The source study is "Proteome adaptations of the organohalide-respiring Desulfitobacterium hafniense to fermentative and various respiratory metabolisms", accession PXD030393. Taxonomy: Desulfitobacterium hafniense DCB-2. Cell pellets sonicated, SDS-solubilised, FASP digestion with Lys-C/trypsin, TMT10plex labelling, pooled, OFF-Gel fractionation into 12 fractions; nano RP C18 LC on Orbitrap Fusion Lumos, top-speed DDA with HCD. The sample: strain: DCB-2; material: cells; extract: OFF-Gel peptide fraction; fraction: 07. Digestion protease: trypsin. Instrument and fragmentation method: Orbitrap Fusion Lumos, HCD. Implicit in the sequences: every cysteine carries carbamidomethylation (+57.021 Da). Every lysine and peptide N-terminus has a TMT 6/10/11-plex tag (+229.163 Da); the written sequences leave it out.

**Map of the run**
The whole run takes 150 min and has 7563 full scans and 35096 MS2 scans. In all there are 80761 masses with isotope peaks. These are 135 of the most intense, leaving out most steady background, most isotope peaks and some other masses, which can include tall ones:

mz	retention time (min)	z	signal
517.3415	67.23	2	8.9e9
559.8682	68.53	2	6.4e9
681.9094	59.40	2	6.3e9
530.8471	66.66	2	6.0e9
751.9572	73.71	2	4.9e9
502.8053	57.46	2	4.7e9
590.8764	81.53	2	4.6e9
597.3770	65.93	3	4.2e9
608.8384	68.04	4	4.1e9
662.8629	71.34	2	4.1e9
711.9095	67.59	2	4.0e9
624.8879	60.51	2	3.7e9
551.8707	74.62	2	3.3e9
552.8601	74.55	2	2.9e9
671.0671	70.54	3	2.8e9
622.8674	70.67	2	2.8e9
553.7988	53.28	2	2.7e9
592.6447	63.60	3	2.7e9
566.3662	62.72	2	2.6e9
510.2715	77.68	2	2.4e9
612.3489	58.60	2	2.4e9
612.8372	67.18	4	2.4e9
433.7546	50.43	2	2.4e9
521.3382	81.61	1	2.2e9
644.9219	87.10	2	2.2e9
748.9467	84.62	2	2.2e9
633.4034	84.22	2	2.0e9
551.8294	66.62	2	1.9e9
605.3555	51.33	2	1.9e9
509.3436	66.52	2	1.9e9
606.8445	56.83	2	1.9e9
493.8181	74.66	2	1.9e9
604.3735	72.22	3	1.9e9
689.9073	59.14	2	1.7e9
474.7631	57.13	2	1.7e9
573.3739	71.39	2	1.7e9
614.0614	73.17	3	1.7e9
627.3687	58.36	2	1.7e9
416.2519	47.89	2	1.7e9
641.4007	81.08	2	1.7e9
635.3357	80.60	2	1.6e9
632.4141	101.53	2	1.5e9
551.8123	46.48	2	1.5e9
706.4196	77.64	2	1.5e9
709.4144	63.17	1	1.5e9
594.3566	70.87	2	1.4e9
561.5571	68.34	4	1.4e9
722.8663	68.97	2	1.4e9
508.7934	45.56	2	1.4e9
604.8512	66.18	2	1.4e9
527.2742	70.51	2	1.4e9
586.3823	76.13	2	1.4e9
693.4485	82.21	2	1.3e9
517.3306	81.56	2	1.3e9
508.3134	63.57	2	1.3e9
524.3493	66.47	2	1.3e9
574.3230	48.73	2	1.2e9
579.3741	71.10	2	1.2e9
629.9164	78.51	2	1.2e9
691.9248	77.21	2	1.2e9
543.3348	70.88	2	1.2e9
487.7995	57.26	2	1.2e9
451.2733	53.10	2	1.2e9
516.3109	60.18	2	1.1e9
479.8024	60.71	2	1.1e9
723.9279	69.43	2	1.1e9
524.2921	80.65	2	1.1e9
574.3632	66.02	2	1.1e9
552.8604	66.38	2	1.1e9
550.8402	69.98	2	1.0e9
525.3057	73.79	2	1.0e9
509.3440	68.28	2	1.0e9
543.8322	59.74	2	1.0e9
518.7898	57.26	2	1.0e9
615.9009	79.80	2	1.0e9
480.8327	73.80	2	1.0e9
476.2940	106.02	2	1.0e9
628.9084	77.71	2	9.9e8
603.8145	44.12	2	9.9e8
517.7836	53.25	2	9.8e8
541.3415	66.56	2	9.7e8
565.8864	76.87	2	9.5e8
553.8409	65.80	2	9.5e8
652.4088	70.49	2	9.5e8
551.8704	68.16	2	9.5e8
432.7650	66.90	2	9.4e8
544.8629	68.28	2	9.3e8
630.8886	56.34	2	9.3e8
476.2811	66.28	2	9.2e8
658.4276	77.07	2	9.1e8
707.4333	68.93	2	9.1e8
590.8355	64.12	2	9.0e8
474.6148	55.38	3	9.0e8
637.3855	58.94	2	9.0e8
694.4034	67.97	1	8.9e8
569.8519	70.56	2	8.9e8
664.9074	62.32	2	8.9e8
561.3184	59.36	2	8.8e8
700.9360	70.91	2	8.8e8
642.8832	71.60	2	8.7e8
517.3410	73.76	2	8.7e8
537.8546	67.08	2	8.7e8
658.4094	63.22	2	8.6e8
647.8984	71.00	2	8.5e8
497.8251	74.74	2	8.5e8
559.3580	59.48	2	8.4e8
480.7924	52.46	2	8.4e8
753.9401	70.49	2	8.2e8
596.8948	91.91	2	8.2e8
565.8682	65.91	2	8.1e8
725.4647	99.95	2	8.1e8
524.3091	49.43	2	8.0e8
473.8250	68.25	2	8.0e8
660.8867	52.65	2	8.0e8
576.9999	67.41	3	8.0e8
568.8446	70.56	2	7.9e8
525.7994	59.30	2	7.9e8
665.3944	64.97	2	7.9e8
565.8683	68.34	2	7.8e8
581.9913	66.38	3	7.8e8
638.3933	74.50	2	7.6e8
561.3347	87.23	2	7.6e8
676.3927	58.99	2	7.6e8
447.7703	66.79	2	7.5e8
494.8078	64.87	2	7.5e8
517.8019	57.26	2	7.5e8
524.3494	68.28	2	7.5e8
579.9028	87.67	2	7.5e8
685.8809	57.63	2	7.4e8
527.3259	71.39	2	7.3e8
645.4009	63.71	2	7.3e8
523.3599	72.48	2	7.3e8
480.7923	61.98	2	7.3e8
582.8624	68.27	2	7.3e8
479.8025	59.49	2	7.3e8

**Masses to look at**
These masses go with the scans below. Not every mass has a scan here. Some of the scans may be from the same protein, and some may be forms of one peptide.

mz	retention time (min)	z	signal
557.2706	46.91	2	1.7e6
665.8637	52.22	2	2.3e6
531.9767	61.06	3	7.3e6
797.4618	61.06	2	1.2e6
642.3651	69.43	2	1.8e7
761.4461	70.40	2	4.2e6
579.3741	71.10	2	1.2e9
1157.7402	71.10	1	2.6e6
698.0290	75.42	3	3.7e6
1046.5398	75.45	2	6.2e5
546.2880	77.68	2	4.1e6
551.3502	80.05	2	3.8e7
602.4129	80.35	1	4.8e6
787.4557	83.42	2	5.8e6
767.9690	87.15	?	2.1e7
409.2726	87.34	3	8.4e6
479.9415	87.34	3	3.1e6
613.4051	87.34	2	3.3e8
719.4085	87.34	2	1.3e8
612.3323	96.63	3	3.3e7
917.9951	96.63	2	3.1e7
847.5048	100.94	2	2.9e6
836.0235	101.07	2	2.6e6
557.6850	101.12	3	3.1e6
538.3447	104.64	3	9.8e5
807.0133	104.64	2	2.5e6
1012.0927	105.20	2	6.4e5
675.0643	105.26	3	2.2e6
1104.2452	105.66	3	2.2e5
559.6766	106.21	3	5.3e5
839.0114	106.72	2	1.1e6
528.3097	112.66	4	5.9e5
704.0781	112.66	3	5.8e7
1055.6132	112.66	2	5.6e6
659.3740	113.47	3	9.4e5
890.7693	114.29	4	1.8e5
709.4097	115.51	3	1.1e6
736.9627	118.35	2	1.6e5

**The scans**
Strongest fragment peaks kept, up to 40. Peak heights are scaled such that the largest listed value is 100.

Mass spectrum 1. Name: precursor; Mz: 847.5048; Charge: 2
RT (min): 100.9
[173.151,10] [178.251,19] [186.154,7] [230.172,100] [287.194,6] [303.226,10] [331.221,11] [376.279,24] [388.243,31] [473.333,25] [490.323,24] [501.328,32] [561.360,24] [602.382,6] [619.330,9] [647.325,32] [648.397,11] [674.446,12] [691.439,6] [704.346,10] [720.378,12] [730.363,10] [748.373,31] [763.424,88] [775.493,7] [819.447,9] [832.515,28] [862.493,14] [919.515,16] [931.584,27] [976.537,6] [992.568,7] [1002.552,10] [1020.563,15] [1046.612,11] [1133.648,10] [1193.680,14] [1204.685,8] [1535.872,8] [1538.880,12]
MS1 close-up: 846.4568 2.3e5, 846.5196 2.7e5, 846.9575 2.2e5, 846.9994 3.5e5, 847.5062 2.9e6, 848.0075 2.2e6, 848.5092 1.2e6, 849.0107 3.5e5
Peaks accounted for: y1 at 376.279, y2 at 490.323, y3 at 561.360, y4 at 674.446, y5 at 775.493, y6 at 832.515, y7 at 931.584, y8 at 1046.612, y9 at 1193.680, b1 at 331.221, b2 at 388.243, b3 at 501.328, b4 at 648.397, b5 at 763.424, b6 at 862.493, b7 at 919.515, b8 at 1020.563, b9 at 1133.648, b10 at 1204.685, b8-H2O at 1002.552, a1 at 303.226, a3 at 473.333, a8 at 992.568, intact tag at 230.172
Sequence: TGIFDVGTLANK
Conf.: firm
From: Aldehyde oxidase and xanthine dehydrogenase molybdopterin binding (Dhaf_3146, B8G1B6)

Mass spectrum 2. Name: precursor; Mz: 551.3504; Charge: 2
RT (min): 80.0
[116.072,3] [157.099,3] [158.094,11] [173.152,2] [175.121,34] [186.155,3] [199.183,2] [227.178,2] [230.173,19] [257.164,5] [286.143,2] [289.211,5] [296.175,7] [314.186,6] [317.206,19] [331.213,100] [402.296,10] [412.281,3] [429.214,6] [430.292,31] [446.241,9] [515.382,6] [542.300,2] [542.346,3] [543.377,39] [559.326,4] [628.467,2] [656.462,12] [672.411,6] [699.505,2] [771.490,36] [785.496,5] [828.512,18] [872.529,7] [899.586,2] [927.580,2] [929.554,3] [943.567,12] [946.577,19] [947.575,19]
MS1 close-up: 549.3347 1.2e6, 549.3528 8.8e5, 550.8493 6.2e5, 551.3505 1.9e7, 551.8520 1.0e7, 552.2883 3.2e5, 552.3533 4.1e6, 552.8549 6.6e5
Peaks accounted for: y1 at 175.121, y3 at 331.213, y4 at 446.241, y5 at 559.326, y6 at 672.411, y7 at 785.496, b1 at 317.206, b2 at 430.292, b3 at 543.377, b4 at 656.462, b5 at 771.490, b6 at 828.512, b7 at 927.580, y1-NH3 at 158.094, y2-NH3 at 257.164, y3-NH3 at 314.186, y4-NH3 at 429.214, y5-NH3 at 542.300, b2-H2O at 412.281, a1 at 289.211, a2 at 402.296, a3 at 515.382, a4 at 628.467, a7 at 899.586, p-H2O(2+) at 542.346, int(GV) at 157.099, int(II-CO) at 199.183, int(II) at 227.178, int(IN[Deamidated]G) at 286.143, intact tag at 230.173
Sequence: SIIIN[Deamidated]GVR
Conf.: firm
From: Aldehyde oxidase and xanthine dehydrogenase molybdopterin binding (Dhaf_3146, B8G1B6)

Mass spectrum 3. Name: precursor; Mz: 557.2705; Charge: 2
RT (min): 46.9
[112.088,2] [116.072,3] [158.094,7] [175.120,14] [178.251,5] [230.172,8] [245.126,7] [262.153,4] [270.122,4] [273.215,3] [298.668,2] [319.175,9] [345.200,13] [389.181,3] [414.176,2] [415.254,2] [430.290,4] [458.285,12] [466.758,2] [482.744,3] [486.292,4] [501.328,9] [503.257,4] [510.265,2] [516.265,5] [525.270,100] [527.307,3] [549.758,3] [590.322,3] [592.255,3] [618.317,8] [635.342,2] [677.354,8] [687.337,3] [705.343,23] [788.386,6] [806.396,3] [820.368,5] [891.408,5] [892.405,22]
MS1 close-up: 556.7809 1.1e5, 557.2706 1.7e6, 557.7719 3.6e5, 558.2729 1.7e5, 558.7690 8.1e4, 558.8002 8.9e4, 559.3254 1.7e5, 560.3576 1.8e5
Peaks accounted for: y1 at 175.120, y2 at 262.153, b1 at 345.200, b2 at 458.285, b3 at 618.317, b4 at 705.343, y1-NH3 at 158.094, y2-NH3 at 245.126, y5-CH4SO at 592.255, b4-H2O at 687.337, b5-CH4SO at 788.386, a2 at 430.290, a3 at 590.322, a4 at 677.354, p-CH4SO(2+) at 525.270, imm R-NH3 at 112.088, intact tag at 230.172
Sequence: DLCSM[Oxidation]SR
Conf.: firm
From: ABC transporter related (Dhaf_0345, B8G1N9)

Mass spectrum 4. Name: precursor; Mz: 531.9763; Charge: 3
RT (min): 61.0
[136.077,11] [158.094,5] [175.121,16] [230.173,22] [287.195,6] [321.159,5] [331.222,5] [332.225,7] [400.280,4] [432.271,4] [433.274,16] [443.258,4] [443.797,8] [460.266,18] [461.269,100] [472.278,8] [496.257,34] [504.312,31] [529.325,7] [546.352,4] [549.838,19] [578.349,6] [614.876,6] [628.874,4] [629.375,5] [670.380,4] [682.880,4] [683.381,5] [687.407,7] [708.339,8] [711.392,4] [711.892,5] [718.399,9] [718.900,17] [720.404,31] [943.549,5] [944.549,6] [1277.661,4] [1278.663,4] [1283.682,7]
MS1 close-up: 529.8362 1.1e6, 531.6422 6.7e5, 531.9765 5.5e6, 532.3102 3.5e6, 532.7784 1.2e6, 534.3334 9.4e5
Peaks accounted for: y1 at 175.121, y4 at 496.257, y6 at 708.339, b1 at 287.195, b2 at 400.280, b3 at 529.325, b4(2+) at 443.797, b6(2+) at 549.838, b7(2+) at 578.349, b8(2+) at 628.874, y1-NH3 at 158.094, y2-NH3 at 321.159, imm Y at 136.077, intact tag at 230.173, b8(2+) M+1 at 629.375
Sequence: GIQ[Deamidated]KPDGTYR
Conf.: firm
From: Aldehyde oxidase and xanthine dehydrogenase molybdopterin binding (Dhaf_3146, B8G1B6)

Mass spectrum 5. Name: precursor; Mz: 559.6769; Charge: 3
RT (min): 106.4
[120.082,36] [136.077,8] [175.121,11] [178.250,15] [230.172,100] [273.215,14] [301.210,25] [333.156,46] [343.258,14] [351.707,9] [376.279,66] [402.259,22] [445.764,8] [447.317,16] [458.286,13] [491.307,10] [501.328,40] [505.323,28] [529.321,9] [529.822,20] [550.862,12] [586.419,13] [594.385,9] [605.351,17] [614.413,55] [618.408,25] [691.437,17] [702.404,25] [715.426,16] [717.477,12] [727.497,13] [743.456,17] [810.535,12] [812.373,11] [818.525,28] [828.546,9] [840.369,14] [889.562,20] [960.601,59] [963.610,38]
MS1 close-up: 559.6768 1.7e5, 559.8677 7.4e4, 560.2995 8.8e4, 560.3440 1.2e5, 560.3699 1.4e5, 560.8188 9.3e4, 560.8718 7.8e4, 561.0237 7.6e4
Peaks accounted for: y1 at 376.279, y2 at 491.307, y3 at 605.351, y4 at 702.404, y4(2+) at 351.707, b1 at 343.258, b3 at 501.328, b4 at 614.413, b5 at 727.497, b6 at 828.546, b6-H2O at 810.535, a4 at 586.419, imm F at 120.082, intact tag at 230.172
Sequence: ITGLITFPNN[Deamidated]K
Conf.: firm
From: Aldehyde oxidase and xanthine dehydrogenase molybdopterin binding (Dhaf_3146, B8G1B6)

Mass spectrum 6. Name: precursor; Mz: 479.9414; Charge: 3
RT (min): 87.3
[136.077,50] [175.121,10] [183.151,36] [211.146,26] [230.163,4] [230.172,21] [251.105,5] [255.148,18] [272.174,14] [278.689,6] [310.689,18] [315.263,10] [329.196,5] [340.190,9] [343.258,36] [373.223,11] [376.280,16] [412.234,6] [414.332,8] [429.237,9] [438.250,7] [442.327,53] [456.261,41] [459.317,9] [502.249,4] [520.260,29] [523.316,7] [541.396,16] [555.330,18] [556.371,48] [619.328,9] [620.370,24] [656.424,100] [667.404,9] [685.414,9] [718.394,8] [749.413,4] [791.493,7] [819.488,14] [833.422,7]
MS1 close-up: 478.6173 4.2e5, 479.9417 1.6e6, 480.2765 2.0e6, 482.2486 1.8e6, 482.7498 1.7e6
Peaks accounted for: y1 at 175.121, y2 at 272.174, y3 at 373.223, y4 at 520.260, y5 at 619.328, b1 at 343.258, b2 at 442.327, b3 at 541.396, b4 at 656.424, b5 at 819.488, y2-NH3 at 255.148, y4-CH4SO at 456.261, y4-H2O at 502.249, y5-CH4SO at 555.330, y6-CH4SO at 718.394, y7-CH4SO at 833.422, a1 at 315.263, a2 at 414.332, a5 at 791.493, imm Y at 136.077, intact tag at 230.172
Sequence: LVVDYVM[Oxidation]TPR
Conf.: firm
From: Aldehyde oxidase and xanthine dehydrogenase molybdopterin binding (Dhaf_3146, B8G1B6)

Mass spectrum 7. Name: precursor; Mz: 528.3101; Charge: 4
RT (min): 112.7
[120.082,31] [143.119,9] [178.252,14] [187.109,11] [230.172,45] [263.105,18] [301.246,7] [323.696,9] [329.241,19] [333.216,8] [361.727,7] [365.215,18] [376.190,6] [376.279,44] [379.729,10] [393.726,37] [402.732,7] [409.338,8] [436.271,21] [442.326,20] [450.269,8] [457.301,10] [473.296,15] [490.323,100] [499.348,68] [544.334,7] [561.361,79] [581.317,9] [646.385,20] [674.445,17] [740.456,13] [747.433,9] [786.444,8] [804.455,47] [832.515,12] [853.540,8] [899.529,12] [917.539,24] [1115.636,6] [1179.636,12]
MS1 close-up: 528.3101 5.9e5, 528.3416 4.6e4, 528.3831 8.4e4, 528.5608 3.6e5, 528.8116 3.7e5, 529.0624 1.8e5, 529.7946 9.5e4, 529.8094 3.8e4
Relative to scan 1, this peptide measures about 416.22 Da heavier. Recurring here: that scan's y1, y2, y3, y4 and y6. Moved by the same mass: scan 1's b1 to 747.433 (b5 here), b2 to 804.455 (b6 here), b3 to 917.539 (b7 here), b5 to 1179.636 (b9 here).
Peaks accounted for: y1 at 376.279, y2 at 490.323, y3 at 561.361, y4 at 674.445, y6 at 832.515, b1 at 329.241, b2 at 442.326, b3 at 499.348, b4 at 646.385, b5 at 747.433, b6 at 804.455, b7 at 917.539, b9 at 1179.636, y2-NH3 at 473.296, y3-NH3 at 544.334, b6-CH4SO at 740.456, b6-H2O at 786.444, b7-CH4SO at 853.540, b7-H2O at 899.529, b9-CH4SO at 1115.636, a1 at 301.246, int(FD) at 263.105, int(IFD) at 376.190, imm F at 120.082, intact tag at 230.172
Sequence: VLGM[Oxidation]TGIFDVGTLANK
Conf.: firm
From: Aldehyde oxidase and xanthine dehydrogenase molybdopterin binding (Dhaf_3146, B8G1B6)

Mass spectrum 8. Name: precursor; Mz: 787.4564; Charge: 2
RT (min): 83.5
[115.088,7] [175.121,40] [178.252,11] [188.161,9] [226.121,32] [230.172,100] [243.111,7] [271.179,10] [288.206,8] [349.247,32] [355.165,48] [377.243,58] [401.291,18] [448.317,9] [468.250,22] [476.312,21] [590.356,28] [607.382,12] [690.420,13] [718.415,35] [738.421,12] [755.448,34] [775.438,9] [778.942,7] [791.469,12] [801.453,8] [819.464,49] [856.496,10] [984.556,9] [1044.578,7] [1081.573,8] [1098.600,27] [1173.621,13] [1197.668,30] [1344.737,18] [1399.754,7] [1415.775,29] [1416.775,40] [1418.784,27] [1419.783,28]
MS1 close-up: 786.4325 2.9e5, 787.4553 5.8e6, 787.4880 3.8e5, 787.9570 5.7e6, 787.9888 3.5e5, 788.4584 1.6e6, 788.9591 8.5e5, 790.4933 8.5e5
Peaks accounted for: y1 at 175.121, y2 at 288.206, y3 at 401.291, y6 at 755.448, y7 at 856.496, y8 at 984.556, y9 at 1098.600, y10 at 1197.668, b1 at 377.243, b2 at 476.312, b3 at 590.356, b4 at 718.415, b5 at 819.464, b7 at 1044.578, b8 at 1173.621, y2-NH3 at 271.179, y6-NH3 at 738.421, y9-NH3 at 1081.573, b5-H2O at 801.453, a1 at 349.247, a2 at 448.317, a4 at 690.420, a5 at 791.469, p-NH3(2+) at 778.942, int(PQ) at 226.121, int(NQ) at 243.111, int(PQE) at 355.165, int(PQEI) at 468.250, intact tag at 230.172
Sequence: FVNQTPQEIIR
Conf.: firm
From: Uroporphyrinogen decarboxylase (URO-D) (Dhaf_0196, B8FZI1)

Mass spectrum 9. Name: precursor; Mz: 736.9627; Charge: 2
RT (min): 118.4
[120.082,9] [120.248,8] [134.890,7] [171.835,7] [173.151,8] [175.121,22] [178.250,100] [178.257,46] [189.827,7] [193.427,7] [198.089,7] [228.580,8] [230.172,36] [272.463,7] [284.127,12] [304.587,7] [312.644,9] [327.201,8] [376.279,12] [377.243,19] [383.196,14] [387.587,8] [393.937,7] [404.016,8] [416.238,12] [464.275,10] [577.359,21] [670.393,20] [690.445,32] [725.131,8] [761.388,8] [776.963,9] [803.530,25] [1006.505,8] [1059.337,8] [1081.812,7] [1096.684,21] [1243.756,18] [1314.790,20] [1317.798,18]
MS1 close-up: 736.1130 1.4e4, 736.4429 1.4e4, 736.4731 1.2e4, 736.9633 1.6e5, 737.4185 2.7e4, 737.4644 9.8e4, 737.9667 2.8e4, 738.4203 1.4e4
Peaks accounted for: y1 at 175.121, y6 at 670.393, y10 at 1096.684, b1 at 377.243, b2 at 464.275, b3 at 577.359, b4 at 690.445, b5 at 803.530, int(PGE) at 284.127, int(PGEV) at 383.196, imm F at 120.082, intact tag at 230.172
Sequence: FSLILPGEVLR
Conf.: good
From: Cell wall/surface repeat protein (Dhaf_2434, B8FU48)

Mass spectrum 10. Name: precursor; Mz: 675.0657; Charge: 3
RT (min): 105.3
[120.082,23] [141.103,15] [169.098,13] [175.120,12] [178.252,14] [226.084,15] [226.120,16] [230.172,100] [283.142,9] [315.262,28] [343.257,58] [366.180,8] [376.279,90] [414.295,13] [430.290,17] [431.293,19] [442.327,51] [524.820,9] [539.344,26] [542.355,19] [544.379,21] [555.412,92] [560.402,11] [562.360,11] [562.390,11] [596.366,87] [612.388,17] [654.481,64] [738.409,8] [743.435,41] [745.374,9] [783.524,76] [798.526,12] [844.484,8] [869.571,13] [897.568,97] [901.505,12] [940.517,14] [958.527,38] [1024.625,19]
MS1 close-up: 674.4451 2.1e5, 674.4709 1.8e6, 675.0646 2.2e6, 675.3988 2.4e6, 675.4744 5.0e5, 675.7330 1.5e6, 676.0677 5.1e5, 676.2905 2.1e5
Peaks accounted for: y1 at 376.279, y2 at 539.344, y3 at 596.366, y4 at 743.435, y5 at 844.484, y6 at 901.505, y7 at 958.527, b1 at 343.257, b2 at 442.327, b3 at 555.412, b4 at 654.481, b5 at 783.524, b6 at 897.568, y7-H2O at 940.517, a1 at 315.262, a6 at 869.571, int(PA-CO) at 141.103, int(PA) at 169.098, int(PAG) at 226.120, int(NPA) at 283.142, imm F at 120.082, intact tag at 230.172
Sequence: LVLVQ[Deamidated]NPAGGTFGYK
Conf.: firm
From: Aldehyde oxidase and xanthine dehydrogenase molybdopterin binding (Dhaf_3146, B8G1B6)

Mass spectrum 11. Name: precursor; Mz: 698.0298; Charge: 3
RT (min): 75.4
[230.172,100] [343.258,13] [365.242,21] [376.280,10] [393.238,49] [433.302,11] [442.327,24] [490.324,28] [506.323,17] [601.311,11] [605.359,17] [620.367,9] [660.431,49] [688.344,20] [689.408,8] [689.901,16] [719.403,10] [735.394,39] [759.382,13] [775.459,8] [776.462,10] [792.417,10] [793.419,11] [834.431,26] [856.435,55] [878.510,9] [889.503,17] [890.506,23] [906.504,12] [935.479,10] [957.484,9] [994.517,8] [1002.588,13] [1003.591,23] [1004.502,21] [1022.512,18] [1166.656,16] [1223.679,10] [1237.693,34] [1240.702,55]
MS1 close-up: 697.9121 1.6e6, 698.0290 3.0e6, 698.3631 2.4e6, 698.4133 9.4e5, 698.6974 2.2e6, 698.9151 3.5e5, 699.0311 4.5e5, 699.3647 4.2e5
Peaks accounted for: y7 at 601.311, y8 at 688.344, y9 at 759.382, y10 at 856.435, y11 at 957.484, b1 at 343.258, b2 at 442.327, b3 at 605.359, b4 at 719.403, b5 at 834.431, b6 at 935.479, b7 at 1022.512, b7-H2O at 1004.502, a7 at 994.517, intact tag at 230.172
Sequence: LVM[Dioxidation]NDTSITPASGPAGGSR
Conf.: good
From: Aldehyde oxidase and xanthine dehydrogenase molybdopterin binding (Dhaf_3146, B8G1B6)

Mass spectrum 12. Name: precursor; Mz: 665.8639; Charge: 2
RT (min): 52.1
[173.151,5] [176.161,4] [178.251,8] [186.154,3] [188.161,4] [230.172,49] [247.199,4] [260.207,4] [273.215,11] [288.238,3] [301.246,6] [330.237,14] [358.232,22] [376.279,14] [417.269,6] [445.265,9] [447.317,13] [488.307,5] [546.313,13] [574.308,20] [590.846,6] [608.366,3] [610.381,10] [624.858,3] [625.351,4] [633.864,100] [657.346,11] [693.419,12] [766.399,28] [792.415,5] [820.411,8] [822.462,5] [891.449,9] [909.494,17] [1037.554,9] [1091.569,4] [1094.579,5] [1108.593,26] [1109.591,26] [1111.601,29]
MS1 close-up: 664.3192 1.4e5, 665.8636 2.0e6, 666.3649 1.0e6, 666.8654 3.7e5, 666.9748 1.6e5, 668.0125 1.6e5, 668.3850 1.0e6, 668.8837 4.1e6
Peaks accounted for: y1 at 376.279, y2 at 447.317, y3 at 610.381, b1 at 358.232, b2 at 445.265, b3 at 574.308, y4-CH4SO at 693.419, y5-CH4SO at 822.462, y6-CH4SO at 909.494, b5-CH4SO at 820.411, b6-CH4SO at 891.449, a1 at 330.237, a2 at 417.269, a3 at 546.313, p-CH4SO(2+) at 633.864, p-NH3(2+) at 657.346, intact tag at 230.172
Sequence: QSEM[Oxidation]YAK
Conf.: firm
From: Tricarboxylic transport membrane protein (Dhaf_1971, B8FR96)

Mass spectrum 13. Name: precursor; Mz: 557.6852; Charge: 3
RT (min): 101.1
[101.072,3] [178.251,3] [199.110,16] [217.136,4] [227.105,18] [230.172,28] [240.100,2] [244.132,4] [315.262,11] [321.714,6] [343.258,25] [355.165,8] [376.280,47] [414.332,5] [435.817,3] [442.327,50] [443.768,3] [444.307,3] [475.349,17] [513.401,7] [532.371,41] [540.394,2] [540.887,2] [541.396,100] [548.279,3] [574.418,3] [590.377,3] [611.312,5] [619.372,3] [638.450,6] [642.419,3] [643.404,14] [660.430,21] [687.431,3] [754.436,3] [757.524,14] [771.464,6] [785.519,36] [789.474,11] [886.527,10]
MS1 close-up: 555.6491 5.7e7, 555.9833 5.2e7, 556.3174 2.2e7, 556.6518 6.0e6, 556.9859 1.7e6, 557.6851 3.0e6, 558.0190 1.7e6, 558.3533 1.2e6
Peaks accounted for: y1 at 376.280, y2 at 475.349, y3 at 532.371, y4 at 660.430, y5 at 789.474, y6 at 886.527, y6(2+) at 443.768, b1 at 343.258, b2 at 442.327, b3 at 541.396, b4 at 638.450, b5 at 785.519, y4-H2O at 642.419, y4-NH3 at 643.404, y5-H2O at 771.464, a1 at 315.262, a2 at 414.332, a3 at 513.401, a5 at 757.524, int(PE-CO) at 199.110, int(PE) at 227.105, int(PEQ) at 355.165, imm Q at 101.072, intact tag at 230.172
Sequence: IVVPFPEQGVK
Conf.: firm
From: ABC transporter related (Dhaf_0345, B8G1N9)

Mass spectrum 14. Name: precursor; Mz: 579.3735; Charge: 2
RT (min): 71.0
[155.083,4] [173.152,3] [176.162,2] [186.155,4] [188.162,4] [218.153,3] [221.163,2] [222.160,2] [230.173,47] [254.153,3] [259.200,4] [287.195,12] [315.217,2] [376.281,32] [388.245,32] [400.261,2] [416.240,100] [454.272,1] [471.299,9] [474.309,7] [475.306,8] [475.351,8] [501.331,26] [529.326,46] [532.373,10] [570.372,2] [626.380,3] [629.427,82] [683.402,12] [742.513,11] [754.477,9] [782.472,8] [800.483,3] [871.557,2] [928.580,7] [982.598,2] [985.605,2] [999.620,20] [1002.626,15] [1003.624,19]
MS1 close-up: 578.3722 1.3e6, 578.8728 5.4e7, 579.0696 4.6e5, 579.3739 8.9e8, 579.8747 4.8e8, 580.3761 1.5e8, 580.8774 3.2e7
Peaks accounted for: y1 at 376.281, y2 at 475.351, y3 at 532.373, y4 at 629.427, y4(2+) at 315.217, y5 at 742.513, y6 at 871.557, b1 at 287.195, b2 at 416.240, b3 at 529.326, b4 at 626.380, b5 at 683.402, b6 at 782.472, a1 at 259.200, a2 at 388.245, a3 at 501.331, a6 at 754.477, p-H2O(2+) at 570.372, int(PG) at 155.083, int(PGV) at 254.153, intact tag at 230.173
Sequence: GELPGVK
Conf.: firm
From: Small ribosomal subunit protein uS14 (rpsZ, B8G1X9)

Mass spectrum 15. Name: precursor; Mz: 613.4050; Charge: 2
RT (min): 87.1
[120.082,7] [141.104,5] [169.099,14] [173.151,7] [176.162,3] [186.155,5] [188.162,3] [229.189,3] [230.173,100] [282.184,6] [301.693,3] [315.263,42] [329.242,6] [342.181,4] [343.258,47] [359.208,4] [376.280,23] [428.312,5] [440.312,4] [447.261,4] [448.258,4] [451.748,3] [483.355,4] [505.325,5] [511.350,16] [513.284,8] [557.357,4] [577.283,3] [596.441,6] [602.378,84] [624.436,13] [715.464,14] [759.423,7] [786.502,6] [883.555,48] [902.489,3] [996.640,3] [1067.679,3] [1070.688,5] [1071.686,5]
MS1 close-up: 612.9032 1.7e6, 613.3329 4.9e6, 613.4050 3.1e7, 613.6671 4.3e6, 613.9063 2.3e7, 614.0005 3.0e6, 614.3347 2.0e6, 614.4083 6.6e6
Peaks accounted for: y1 at 376.280, y2 at 505.325, y3 at 602.378, y4 at 715.464, y5 at 786.502, y6 at 883.555, b1 at 343.258, b2 at 440.312, b3 at 511.350, b4 at 624.436, a1 at 315.263, a3 at 483.355, a4 at 596.441, int(PA-CO) at 141.104, int(PA) at 169.099, int(PAL) at 282.184, intact tag at 230.173
Sequence: LPALPEK
Conf.: firm
From: Aldehyde oxidase and xanthine dehydrogenase molybdopterin binding (Dhaf_3146, B8G1B6)

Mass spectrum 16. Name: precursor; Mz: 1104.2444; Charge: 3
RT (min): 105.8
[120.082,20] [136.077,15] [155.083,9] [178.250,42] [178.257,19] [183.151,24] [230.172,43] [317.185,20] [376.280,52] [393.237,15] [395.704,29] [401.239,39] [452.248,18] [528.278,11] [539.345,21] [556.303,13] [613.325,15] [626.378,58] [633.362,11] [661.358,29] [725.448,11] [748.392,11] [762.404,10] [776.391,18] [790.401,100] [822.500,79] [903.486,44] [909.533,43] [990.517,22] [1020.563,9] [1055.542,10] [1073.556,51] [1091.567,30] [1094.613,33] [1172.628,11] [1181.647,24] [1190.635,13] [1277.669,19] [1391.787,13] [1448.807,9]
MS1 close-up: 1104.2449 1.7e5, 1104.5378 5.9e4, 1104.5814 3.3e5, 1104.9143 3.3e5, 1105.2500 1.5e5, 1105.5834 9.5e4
Peaks accounted for: y1 at 376.280, y2 at 539.345, y3 at 626.378, y4 at 725.448, y5 at 822.500, y6 at 909.533, y8 at 1094.613, y9 at 1181.647, y11 at 1391.787, y12 at 1448.807, b2 at 401.239, b4 at 661.358, b5 at 790.401, b6 at 903.486, b7 at 990.517, b8 at 1091.567, b9 at 1190.635, b10 at 1277.669, y7-NH3 at 1020.563, b8-H2O at 1073.556, b9-H2O at 1172.628, a4 at 633.362, a5 at 762.404, int(GP) at 155.083, imm F at 120.082, imm Y at 136.077, intact tag at 230.172
Sequence: GNPYELSTVSSSFYTGPISGQSPVSYK
Conf.: firm
From: Tricarboxylic transport membrane protein (Dhaf_1971, B8FR96)

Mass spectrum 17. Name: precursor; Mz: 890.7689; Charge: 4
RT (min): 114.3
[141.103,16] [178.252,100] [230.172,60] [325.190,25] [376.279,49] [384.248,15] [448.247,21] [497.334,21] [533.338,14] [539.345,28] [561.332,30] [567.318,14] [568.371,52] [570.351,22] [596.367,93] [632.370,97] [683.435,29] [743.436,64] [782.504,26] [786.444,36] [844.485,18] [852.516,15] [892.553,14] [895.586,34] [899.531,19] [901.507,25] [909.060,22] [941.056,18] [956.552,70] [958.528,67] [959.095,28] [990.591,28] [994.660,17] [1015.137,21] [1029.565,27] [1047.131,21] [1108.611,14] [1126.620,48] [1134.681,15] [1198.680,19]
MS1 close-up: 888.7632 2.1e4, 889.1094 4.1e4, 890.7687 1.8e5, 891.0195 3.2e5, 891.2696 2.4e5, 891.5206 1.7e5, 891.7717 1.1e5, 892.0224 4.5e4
Relative to scan 10, this peptide measures about 1536.87 Da heavier. Shared peaks include that scan's y1, y2, y3, y4, y5, y6 and y7.
Peaks accounted for: y1 at 376.279, y2 at 539.345, y3 at 596.367, y4 at 743.436, y5 at 844.485, y6 at 901.507, y7 at 958.528, y8 at 1029.565, y9 at 1126.620, b2 at 448.247, b3 at 561.332, b4 at 632.370, b6 at 786.444, b7 at 899.531, b8 at 956.552, b10 at 1198.680, b14(2+) at 941.056, b15(2+) at 990.591, b16(2+) at 1047.131, y9-H2O at 1108.611, b2-CH4SO at 384.248, b3-CH4SO at 497.334, b4-CH4SO at 568.371, b8-CH4SO at 892.553, b10-CH4SO at 1134.681, a3 at 533.338, int(PGLG) at 325.190, int(PGLGLE) at 567.318, int(PDK) at 570.351, int(PDKL) at 683.435, int(PDKLV) at 782.504, int(PDKLVL) at 895.586, intact tag at 230.172
Sequence: AM[Oxidation]IAPGLGLEPDKLVLVQNPAGGTFGYK
Conf.: firm
From: Aldehyde oxidase and xanthine dehydrogenase molybdopterin binding (Dhaf_3146, B8G1B6)

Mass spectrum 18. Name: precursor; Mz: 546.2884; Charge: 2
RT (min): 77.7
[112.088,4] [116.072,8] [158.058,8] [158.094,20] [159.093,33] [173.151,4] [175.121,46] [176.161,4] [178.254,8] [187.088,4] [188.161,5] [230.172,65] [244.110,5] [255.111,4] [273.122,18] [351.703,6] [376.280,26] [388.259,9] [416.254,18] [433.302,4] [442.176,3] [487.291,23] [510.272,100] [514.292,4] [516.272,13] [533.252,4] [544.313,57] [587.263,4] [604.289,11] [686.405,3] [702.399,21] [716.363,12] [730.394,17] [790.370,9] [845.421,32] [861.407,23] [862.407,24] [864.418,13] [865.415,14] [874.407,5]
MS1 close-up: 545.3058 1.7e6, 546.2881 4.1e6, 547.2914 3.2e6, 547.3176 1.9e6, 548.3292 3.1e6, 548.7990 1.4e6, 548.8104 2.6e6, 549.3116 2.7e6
Peaks accounted for: none
Sequence: no confident match

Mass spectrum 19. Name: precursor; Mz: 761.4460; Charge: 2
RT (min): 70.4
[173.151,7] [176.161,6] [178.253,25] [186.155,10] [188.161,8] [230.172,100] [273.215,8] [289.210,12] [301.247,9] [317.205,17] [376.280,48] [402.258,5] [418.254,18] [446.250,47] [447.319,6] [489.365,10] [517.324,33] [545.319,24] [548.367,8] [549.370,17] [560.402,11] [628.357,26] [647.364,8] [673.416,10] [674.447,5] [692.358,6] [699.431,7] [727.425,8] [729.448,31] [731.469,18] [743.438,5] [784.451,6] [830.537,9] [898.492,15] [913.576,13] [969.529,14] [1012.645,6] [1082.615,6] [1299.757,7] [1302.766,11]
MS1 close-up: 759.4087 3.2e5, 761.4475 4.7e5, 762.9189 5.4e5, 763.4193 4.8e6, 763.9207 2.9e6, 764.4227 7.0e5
Peaks accounted for: y1 at 376.280, y2 at 489.365, y3 at 560.402, y4 at 674.447, y5 at 731.469, y6 at 830.537, b1 at 317.205, b2 at 446.250, b3 at 545.319, b4 at 692.358, y7-CH4SO at 913.576, y8-CH4SO at 1012.645, b4-CH4SO at 628.357, b5-CH4SO at 727.425, b6-CH4SO at 784.451, b7-CH4SO at 898.492, b8-CH4SO at 969.529, b9-CH4SO at 1082.615, a1 at 289.210, a2 at 418.254, a3 at 517.324, p-CH4SO(2+) at 729.448, intact tag at 230.172
Sequence: SQ[Deamidated]VM[Oxidation]VGNAIK
Conf.: firm
From: Aldehyde oxidase and xanthine dehydrogenase molybdopterin binding (Dhaf_3146, B8G1B6)

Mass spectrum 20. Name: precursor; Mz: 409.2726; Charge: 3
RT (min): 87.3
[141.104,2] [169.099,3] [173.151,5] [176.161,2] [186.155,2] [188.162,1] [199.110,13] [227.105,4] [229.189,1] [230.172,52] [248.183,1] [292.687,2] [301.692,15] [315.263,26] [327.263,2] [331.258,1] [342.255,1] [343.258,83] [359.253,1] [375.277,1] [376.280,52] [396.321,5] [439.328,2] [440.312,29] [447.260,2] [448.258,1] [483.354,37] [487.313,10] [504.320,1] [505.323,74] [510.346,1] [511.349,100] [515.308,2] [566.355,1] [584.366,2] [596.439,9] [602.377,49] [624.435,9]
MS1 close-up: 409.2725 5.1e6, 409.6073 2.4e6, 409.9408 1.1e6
Same neutral mass as scan 15, in a different charge state and at about the same time. Recurring here: that scan's b1, b2, b3, b4, y1, y2 and y3.
Peaks accounted for: y1 at 376.280, y2 at 505.323, y3 at 602.377, y3(2+) at 301.692, b1 at 343.258, b2 at 440.312, b3 at 511.349, b4 at 624.435, y1-NH3 at 359.253, y2-H2O at 487.313, y3-H2O at 584.366, y3-H2O(2+) at 292.687, a1 at 315.263, a3 at 483.354, a4 at 596.439, int(PA-CO) at 141.104, int(PA) at 169.099, int(PE-CO) at 199.110, int(PE) at 227.105, intact tag at 230.172
Sequence: LPALPEK
Conf.: firm
From: Aldehyde oxidase and xanthine dehydrogenase molybdopterin binding (Dhaf_3146, B8G1B6)

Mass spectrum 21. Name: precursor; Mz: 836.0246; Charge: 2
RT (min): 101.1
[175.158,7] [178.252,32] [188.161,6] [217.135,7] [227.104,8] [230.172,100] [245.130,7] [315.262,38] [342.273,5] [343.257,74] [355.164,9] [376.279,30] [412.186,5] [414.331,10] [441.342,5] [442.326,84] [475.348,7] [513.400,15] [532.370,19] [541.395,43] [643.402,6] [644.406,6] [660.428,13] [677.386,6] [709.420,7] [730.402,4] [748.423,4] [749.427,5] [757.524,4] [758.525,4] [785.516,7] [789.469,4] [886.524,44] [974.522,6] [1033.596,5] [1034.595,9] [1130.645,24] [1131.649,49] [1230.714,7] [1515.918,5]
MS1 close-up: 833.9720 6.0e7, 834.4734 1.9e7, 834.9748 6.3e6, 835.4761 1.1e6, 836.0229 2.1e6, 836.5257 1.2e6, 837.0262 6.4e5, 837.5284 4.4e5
Same neutral mass as scan 13, in a different charge state and at about the same time. Shared peaks include that scan's b3, b5, y1, y2, y3, y4, y5 and y6.
Peaks accounted for: y1 at 376.279, y2 at 475.348, y3 at 532.370, y4 at 660.428, y5 at 789.469, y6 at 886.524, y7 at 1033.596, y8 at 1130.645, b1 at 343.257, b2 at 442.326, b3 at 541.395, b5 at 785.516, y4-NH3 at 643.402, a1 at 315.262, a2 at 414.331, a3 at 513.400, a5 at 757.524, int(PF-CO) at 217.135, int(PE) at 227.104, int(PF) at 245.130, int(PEQ) at 355.164, int(PEQG) at 412.186, intact tag at 230.172
Sequence: IVVPFPEQGVK
Conf.: firm
From: ABC transporter related (Dhaf_0345, B8G1N9)

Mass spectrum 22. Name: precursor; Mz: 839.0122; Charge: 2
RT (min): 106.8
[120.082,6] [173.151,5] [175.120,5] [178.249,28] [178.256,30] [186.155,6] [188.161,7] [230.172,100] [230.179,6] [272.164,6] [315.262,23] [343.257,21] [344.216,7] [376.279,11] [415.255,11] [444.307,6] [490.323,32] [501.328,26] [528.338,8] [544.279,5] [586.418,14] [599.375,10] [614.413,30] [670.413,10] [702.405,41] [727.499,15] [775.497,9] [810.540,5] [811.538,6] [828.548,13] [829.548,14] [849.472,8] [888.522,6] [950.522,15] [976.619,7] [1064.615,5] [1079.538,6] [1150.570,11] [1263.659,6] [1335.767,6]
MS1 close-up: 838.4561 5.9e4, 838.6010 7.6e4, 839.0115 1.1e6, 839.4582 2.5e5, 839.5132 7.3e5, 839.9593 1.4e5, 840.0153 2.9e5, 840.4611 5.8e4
Same neutral mass as scan 5, at another charge and at about the same time. A modification may sit on another residue here, which would move the fragments between the two sites. The peaks in common include scan 5's b1, b3, b4, b5, b6, y1 and y4.
Peaks accounted for: y1 at 376.279, y2 at 490.323, y4 at 702.405, y5 at 849.472, y6 at 950.522, b1 at 343.257, b2 at 444.307, b3 at 501.328, b4 at 614.413, b5 at 727.499, b6 at 828.548, b6-H2O at 810.540, a1 at 315.262, a4 at 586.418, int(TGL) at 272.164, imm F at 120.082, intact tag at 230.172
Sequence: ITGLITFPN[Deamidated]NK
Conf.: firm
From: Aldehyde oxidase and xanthine dehydrogenase molybdopterin binding (Dhaf_3146, B8G1B6)

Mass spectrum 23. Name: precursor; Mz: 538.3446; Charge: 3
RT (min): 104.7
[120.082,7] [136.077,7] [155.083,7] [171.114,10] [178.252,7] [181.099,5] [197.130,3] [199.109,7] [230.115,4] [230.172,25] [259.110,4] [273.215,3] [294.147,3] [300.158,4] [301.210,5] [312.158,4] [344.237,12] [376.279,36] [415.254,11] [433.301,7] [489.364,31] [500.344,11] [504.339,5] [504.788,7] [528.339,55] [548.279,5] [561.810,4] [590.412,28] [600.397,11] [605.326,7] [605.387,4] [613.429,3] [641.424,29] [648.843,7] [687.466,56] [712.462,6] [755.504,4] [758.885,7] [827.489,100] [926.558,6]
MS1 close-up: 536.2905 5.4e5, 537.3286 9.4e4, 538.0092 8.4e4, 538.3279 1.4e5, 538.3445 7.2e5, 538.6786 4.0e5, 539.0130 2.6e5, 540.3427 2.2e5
Peaks accounted for: y1 at 376.279, y2 at 489.364, y3 at 590.412, y4 at 687.466, y4(2+) at 344.237, b1 at 301.210, b3 at 415.254, b4 at 528.339, b5 at 641.424, b6 at 712.462, b7 at 827.489, b8 at 926.558, a1 at 273.215, a4 at 500.344, a5 at 613.429, int(GL) at 171.114, int(PT-H2O) at 181.099, int(VP) at 197.130, int(PT) at 199.109, int(LAD) at 300.158, int(DVP) at 312.158, intact tag at 230.172
Sequence: AGGLLADVPTLK
Conf.: firm
From: Tricarboxylic transport membrane protein (Dhaf_1971, B8FR96)

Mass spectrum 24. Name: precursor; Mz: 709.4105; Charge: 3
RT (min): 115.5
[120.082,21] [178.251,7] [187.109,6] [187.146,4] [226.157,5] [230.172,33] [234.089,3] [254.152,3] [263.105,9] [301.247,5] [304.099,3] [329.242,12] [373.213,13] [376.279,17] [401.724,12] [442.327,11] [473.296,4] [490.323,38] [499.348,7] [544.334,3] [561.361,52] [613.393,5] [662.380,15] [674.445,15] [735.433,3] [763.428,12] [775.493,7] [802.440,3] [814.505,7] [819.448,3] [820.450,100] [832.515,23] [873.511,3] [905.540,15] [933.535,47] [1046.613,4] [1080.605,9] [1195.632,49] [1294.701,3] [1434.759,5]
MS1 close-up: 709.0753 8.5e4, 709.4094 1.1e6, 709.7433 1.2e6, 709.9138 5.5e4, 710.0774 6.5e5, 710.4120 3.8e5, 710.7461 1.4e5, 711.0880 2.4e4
Compared with scan 7, the neutral mass is about 16.00 Da heavier. The peaks in common include that scan's b1, b2, b3, y1, y2, y3, y4 and y6. Moved by the same mass: scan 7's b4 to 662.380, b5 to 763.428, b6 to 820.450, b7 to 933.535, b9 to 1195.632.
Peaks accounted for: y1 at 376.279, y2 at 490.323, y3 at 561.361, y4 at 674.445, y5 at 775.493, y6 at 832.515, y8 at 1046.613, b1 at 329.242, b2 at 442.327, b3 at 499.348, b4 at 662.380, b5 at 763.428, b6 at 820.450, b7 at 933.535, b8 at 1080.605, b9 at 1195.632, b10 at 1294.701, y2-NH3 at 473.296, y3-NH3 at 544.334, y6-H2O at 814.505, b6-H2O at 802.440, b12-H2O at 1434.759, a1 at 301.247, a5 at 735.433, a7 at 905.540, int(FD) at 263.105, imm F at 120.082, intact tag at 230.172
Sequence: VLGM[Dioxidation]TGIFDVGTLANK
Conf.: good
From: Aldehyde oxidase and xanthine dehydrogenase molybdopterin binding (Dhaf_3146, B8G1B6)

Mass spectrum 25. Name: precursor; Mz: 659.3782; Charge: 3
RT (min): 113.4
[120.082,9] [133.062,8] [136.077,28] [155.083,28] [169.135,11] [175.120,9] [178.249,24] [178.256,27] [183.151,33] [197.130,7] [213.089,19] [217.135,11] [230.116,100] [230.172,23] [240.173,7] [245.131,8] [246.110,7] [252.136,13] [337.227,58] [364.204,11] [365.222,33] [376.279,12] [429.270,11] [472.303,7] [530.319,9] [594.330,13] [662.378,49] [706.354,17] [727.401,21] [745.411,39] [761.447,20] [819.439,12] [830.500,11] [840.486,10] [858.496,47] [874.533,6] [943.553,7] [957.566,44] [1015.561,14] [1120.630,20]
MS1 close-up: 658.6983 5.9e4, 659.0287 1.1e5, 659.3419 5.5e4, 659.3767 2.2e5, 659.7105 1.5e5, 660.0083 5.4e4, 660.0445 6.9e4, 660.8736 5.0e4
Peaks accounted for: y1 at 175.120, y7 at 706.354, y8 at 819.439, y10 at 1015.561, b4 at 662.378, b5 at 761.447, b6 at 874.533, b7-H2O at 943.553, imm F at 120.082, intact tag at 230.172
Sequence: FGLDVISPVLSSGSVNR
Conf.: good
From: Cell wall/surface repeat protein (Dhaf_2434, B8FU48)

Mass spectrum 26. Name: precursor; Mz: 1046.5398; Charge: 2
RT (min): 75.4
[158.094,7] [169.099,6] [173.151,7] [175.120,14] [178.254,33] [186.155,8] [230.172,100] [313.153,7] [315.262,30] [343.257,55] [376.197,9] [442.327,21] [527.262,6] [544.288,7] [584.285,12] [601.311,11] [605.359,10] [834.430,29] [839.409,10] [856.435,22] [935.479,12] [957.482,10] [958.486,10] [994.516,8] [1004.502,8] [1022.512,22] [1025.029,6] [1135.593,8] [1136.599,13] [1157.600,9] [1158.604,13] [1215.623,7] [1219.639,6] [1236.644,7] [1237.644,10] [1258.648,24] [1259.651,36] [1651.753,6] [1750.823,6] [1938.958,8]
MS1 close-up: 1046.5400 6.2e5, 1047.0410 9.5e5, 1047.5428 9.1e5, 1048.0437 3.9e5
The same neutral mass as scan 11, in a different charge state and at about the same time. The peaks in common include scan 11's b2, b3, b5, b6, b7, y7, y10 and y11.
Peaks accounted for: y1 at 175.120, y4 at 376.197, y6 at 544.288, y7 at 601.311, y10 at 856.435, y11 at 957.482, y13 at 1157.600, y14 at 1258.648, b1 at 343.257, b2 at 442.327, b3 at 605.359, b5 at 834.430, b6 at 935.479, b7 at 1022.512, b8 at 1135.593, b9 at 1236.644, y1-NH3 at 158.094, y6-NH3 at 527.262, y7-NH3 at 584.285, y10-NH3 at 839.409, b7-H2O at 1004.502, a1 at 315.262, a7 at 994.516, int(PA) at 169.099, int(PASG) at 313.153, intact tag at 230.172, y11 M+1 at 958.486, b9 M+1 at 1237.644, y14 M+1 at 1259.651
Sequence: LVM[Dioxidation]NDTSITPASGPAGGSR
Conf.: good
From: Aldehyde oxidase and xanthine dehydrogenase molybdopterin binding (Dhaf_3146, B8G1B6)

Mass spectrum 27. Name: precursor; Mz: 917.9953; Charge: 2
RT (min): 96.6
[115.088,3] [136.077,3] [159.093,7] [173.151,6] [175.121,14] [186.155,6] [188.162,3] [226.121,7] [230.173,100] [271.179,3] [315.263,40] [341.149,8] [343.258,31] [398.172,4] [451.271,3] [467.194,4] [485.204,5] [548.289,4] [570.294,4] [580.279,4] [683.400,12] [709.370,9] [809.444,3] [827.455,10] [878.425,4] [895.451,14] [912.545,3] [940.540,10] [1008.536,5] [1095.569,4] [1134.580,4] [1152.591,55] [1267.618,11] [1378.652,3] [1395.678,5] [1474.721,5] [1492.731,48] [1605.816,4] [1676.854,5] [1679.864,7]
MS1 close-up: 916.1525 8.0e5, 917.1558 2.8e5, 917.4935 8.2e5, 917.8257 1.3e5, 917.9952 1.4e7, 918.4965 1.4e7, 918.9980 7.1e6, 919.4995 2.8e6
Peaks accounted for: y1 at 175.121, y3 at 451.271, y6 at 709.370, y7 at 895.451, y8 at 1008.536, y9 at 1095.569, y9(2+) at 548.289, y10 at 1152.591, y11 at 1267.618, y12 at 1395.678, y13 at 1492.731, b1 at 343.258, b4 at 683.400, b6 at 827.455, b7 at 940.540, y2-NH3 at 271.179, y7-NH3 at 878.425, y10-H2O at 1134.580, y12-NH3 at 1378.652, y13-H2O at 1474.721, b6-H2O at 809.444, a1 at 315.263, a7 at 912.545, int(PQ) at 226.121, int(PQD) at 341.149, int(PQDG) at 398.172, int(PQDGS) at 485.204, imm Y at 136.077, imm W at 159.093, intact tag at 230.173
Sequence: LPQDGSIWGSNYIR
Conf.: firm
From: Aldehyde oxidase and xanthine dehydrogenase molybdopterin binding (Dhaf_3146, B8G1B6)

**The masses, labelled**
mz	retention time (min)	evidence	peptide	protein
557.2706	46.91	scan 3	DLCSM[Oxidation]SR	ABC transporter related (B8G1N9)
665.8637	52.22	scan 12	QSEM[Oxidation]YAK	Tricarboxylic transport membrane protein (B8FR96)
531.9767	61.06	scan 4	GIQ[Deamidated]KPDGTYR	Aldehyde oxidase and xanthine dehydrogenase molybdopterin binding (B8G1B6)
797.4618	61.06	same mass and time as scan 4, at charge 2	GIQ[Deamidated]KPDGTYR	Aldehyde oxidase and xanthine dehydrogenase molybdopterin binding (B8G1B6)
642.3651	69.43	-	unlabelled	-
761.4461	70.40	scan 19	SQ[Deamidated]VM[Oxidation]VGNAIK	Aldehyde oxidase and xanthine dehydrogenase molybdopterin binding (B8G1B6)
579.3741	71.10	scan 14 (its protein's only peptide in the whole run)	GELPGVK	rpsZ (rests on one peptide)
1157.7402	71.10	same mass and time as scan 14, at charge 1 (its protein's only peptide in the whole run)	GELPGVK	rpsZ (rests on one peptide)
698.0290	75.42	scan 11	LVM[Dioxidation]NDTSITPASGPAGGSR	Aldehyde oxidase and xanthine dehydrogenase molybdopterin binding (B8G1B6)
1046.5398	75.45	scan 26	LVM[Dioxidation]NDTSITPASGPAGGSR	Aldehyde oxidase and xanthine dehydrogenase molybdopterin binding (B8G1B6)
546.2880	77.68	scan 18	unlabelled	-
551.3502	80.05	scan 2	SIIIN[Deamidated]GVR	Aldehyde oxidase and xanthine dehydrogenase molybdopterin binding (B8G1B6)
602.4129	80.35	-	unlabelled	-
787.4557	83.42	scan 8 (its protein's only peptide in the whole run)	FVNQTPQEIIR	Uroporphyrinogen decarboxylase (URO-D) (B8FZI1) (rests on one peptide)
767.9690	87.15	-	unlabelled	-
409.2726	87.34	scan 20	LPALPEK	Aldehyde oxidase and xanthine dehydrogenase molybdopterin binding (B8G1B6)
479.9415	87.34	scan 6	LVVDYVM[Oxidation]TPR	Aldehyde oxidase and xanthine dehydrogenase molybdopterin binding (B8G1B6)
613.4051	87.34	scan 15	LPALPEK	Aldehyde oxidase and xanthine dehydrogenase molybdopterin binding (B8G1B6)
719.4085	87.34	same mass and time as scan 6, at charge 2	LVVDYVM[Oxidation]TPR	Aldehyde oxidase and xanthine dehydrogenase molybdopterin binding (B8G1B6)
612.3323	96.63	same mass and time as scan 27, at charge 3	LPQDGSIWGSNYIR	Aldehyde oxidase and xanthine dehydrogenase molybdopterin binding (B8G1B6)
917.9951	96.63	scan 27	LPQDGSIWGSNYIR	Aldehyde oxidase and xanthine dehydrogenase molybdopterin binding (B8G1B6)
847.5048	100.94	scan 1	TGIFDVGTLANK	Aldehyde oxidase and xanthine dehydrogenase molybdopterin binding (B8G1B6)
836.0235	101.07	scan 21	IVVPFPEQGVK	ABC transporter related (B8G1N9)
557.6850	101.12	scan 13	IVVPFPEQGVK	ABC transporter related (B8G1N9)
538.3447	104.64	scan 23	AGGLLADVPTLK	Tricarboxylic transport membrane protein (B8FR96)
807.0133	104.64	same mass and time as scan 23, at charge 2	AGGLLADVPTLK	Tricarboxylic transport membrane protein (B8FR96)
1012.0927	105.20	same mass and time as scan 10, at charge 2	LVLVQ[Deamidated]NPAGGTFGYK	Aldehyde oxidase and xanthine dehydrogenase molybdopterin binding (B8G1B6)
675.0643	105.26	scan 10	LVLVQ[Deamidated]NPAGGTFGYK	Aldehyde oxidase and xanthine dehydrogenase molybdopterin binding (B8G1B6)
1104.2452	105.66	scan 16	GNPYELSTVSSSFYTGPISGQSPVSYK	Tricarboxylic transport membrane protein (B8FR96)
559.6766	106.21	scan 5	ITGLITFPNN[Deamidated]K	Aldehyde oxidase and xanthine dehydrogenase molybdopterin binding (B8G1B6)
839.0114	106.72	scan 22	ITGLITFPN[Deamidated]NK	Aldehyde oxidase and xanthine dehydrogenase molybdopterin binding (B8G1B6)
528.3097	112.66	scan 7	VLGM[Oxidation]TGIFDVGTLANK	Aldehyde oxidase and xanthine dehydrogenase molybdopterin binding (B8G1B6)
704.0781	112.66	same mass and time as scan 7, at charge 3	VLGM[Oxidation]TGIFDVGTLANK	Aldehyde oxidase and xanthine dehydrogenase molybdopterin binding (B8G1B6)
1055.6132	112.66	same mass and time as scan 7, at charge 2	VLGM[Oxidation]TGIFDVGTLANK	Aldehyde oxidase and xanthine dehydrogenase molybdopterin binding (B8G1B6)
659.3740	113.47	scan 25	FGLDVISPVLSSGSVNR	Cell wall/surface repeat protein (B8FU48)
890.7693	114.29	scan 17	AM[Oxidation]IAPGLGLEPDKLVLVQNPAGGTFGYK	Aldehyde oxidase and xanthine dehydrogenase molybdopterin binding (B8G1B6)
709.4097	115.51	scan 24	VLGM[Dioxidation]TGIFDVGTLANK	Aldehyde oxidase and xanthine dehydrogenase molybdopterin binding (B8G1B6)
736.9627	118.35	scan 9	FSLILPGEVLR	Cell wall/surface repeat protein (B8FU48)

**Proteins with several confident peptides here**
- Scans 1, 2, 4, 5, 6, 7, 10, 11, 15, 17, 19, 20, 22, 24, 26 and 27: 12 peptides of Aldehyde oxidase and xanthine dehydrogenase molybdopterin binding (Dhaf_3146, B8G1B6). These scans cover residues 5-12, 169-182, 251-261, 398-425, 681-709, 718-727, 787-802, 849-858 and 895-901 of its 910 residues.
- Scans 3, 13 and 21: 2 peptides of ABC transporter related (Dhaf_0345, B8G1N9). These scans cover residues 64-70 and 245-255 of its 259 residues.
- Scans 9 and 25: 2 peptides of Cell wall/surface repeat protein (Dhaf_2434, B8FU48). These scans cover residues 966-982 and 2193-2203 of its 2207 residues.
- Scans 12, 16 and 23: 3 peptides of Tricarboxylic transport membrane protein (Dhaf_1971, B8FR96). These scans cover residues 104-130, 246-257 and 324-330 of its 336 residues.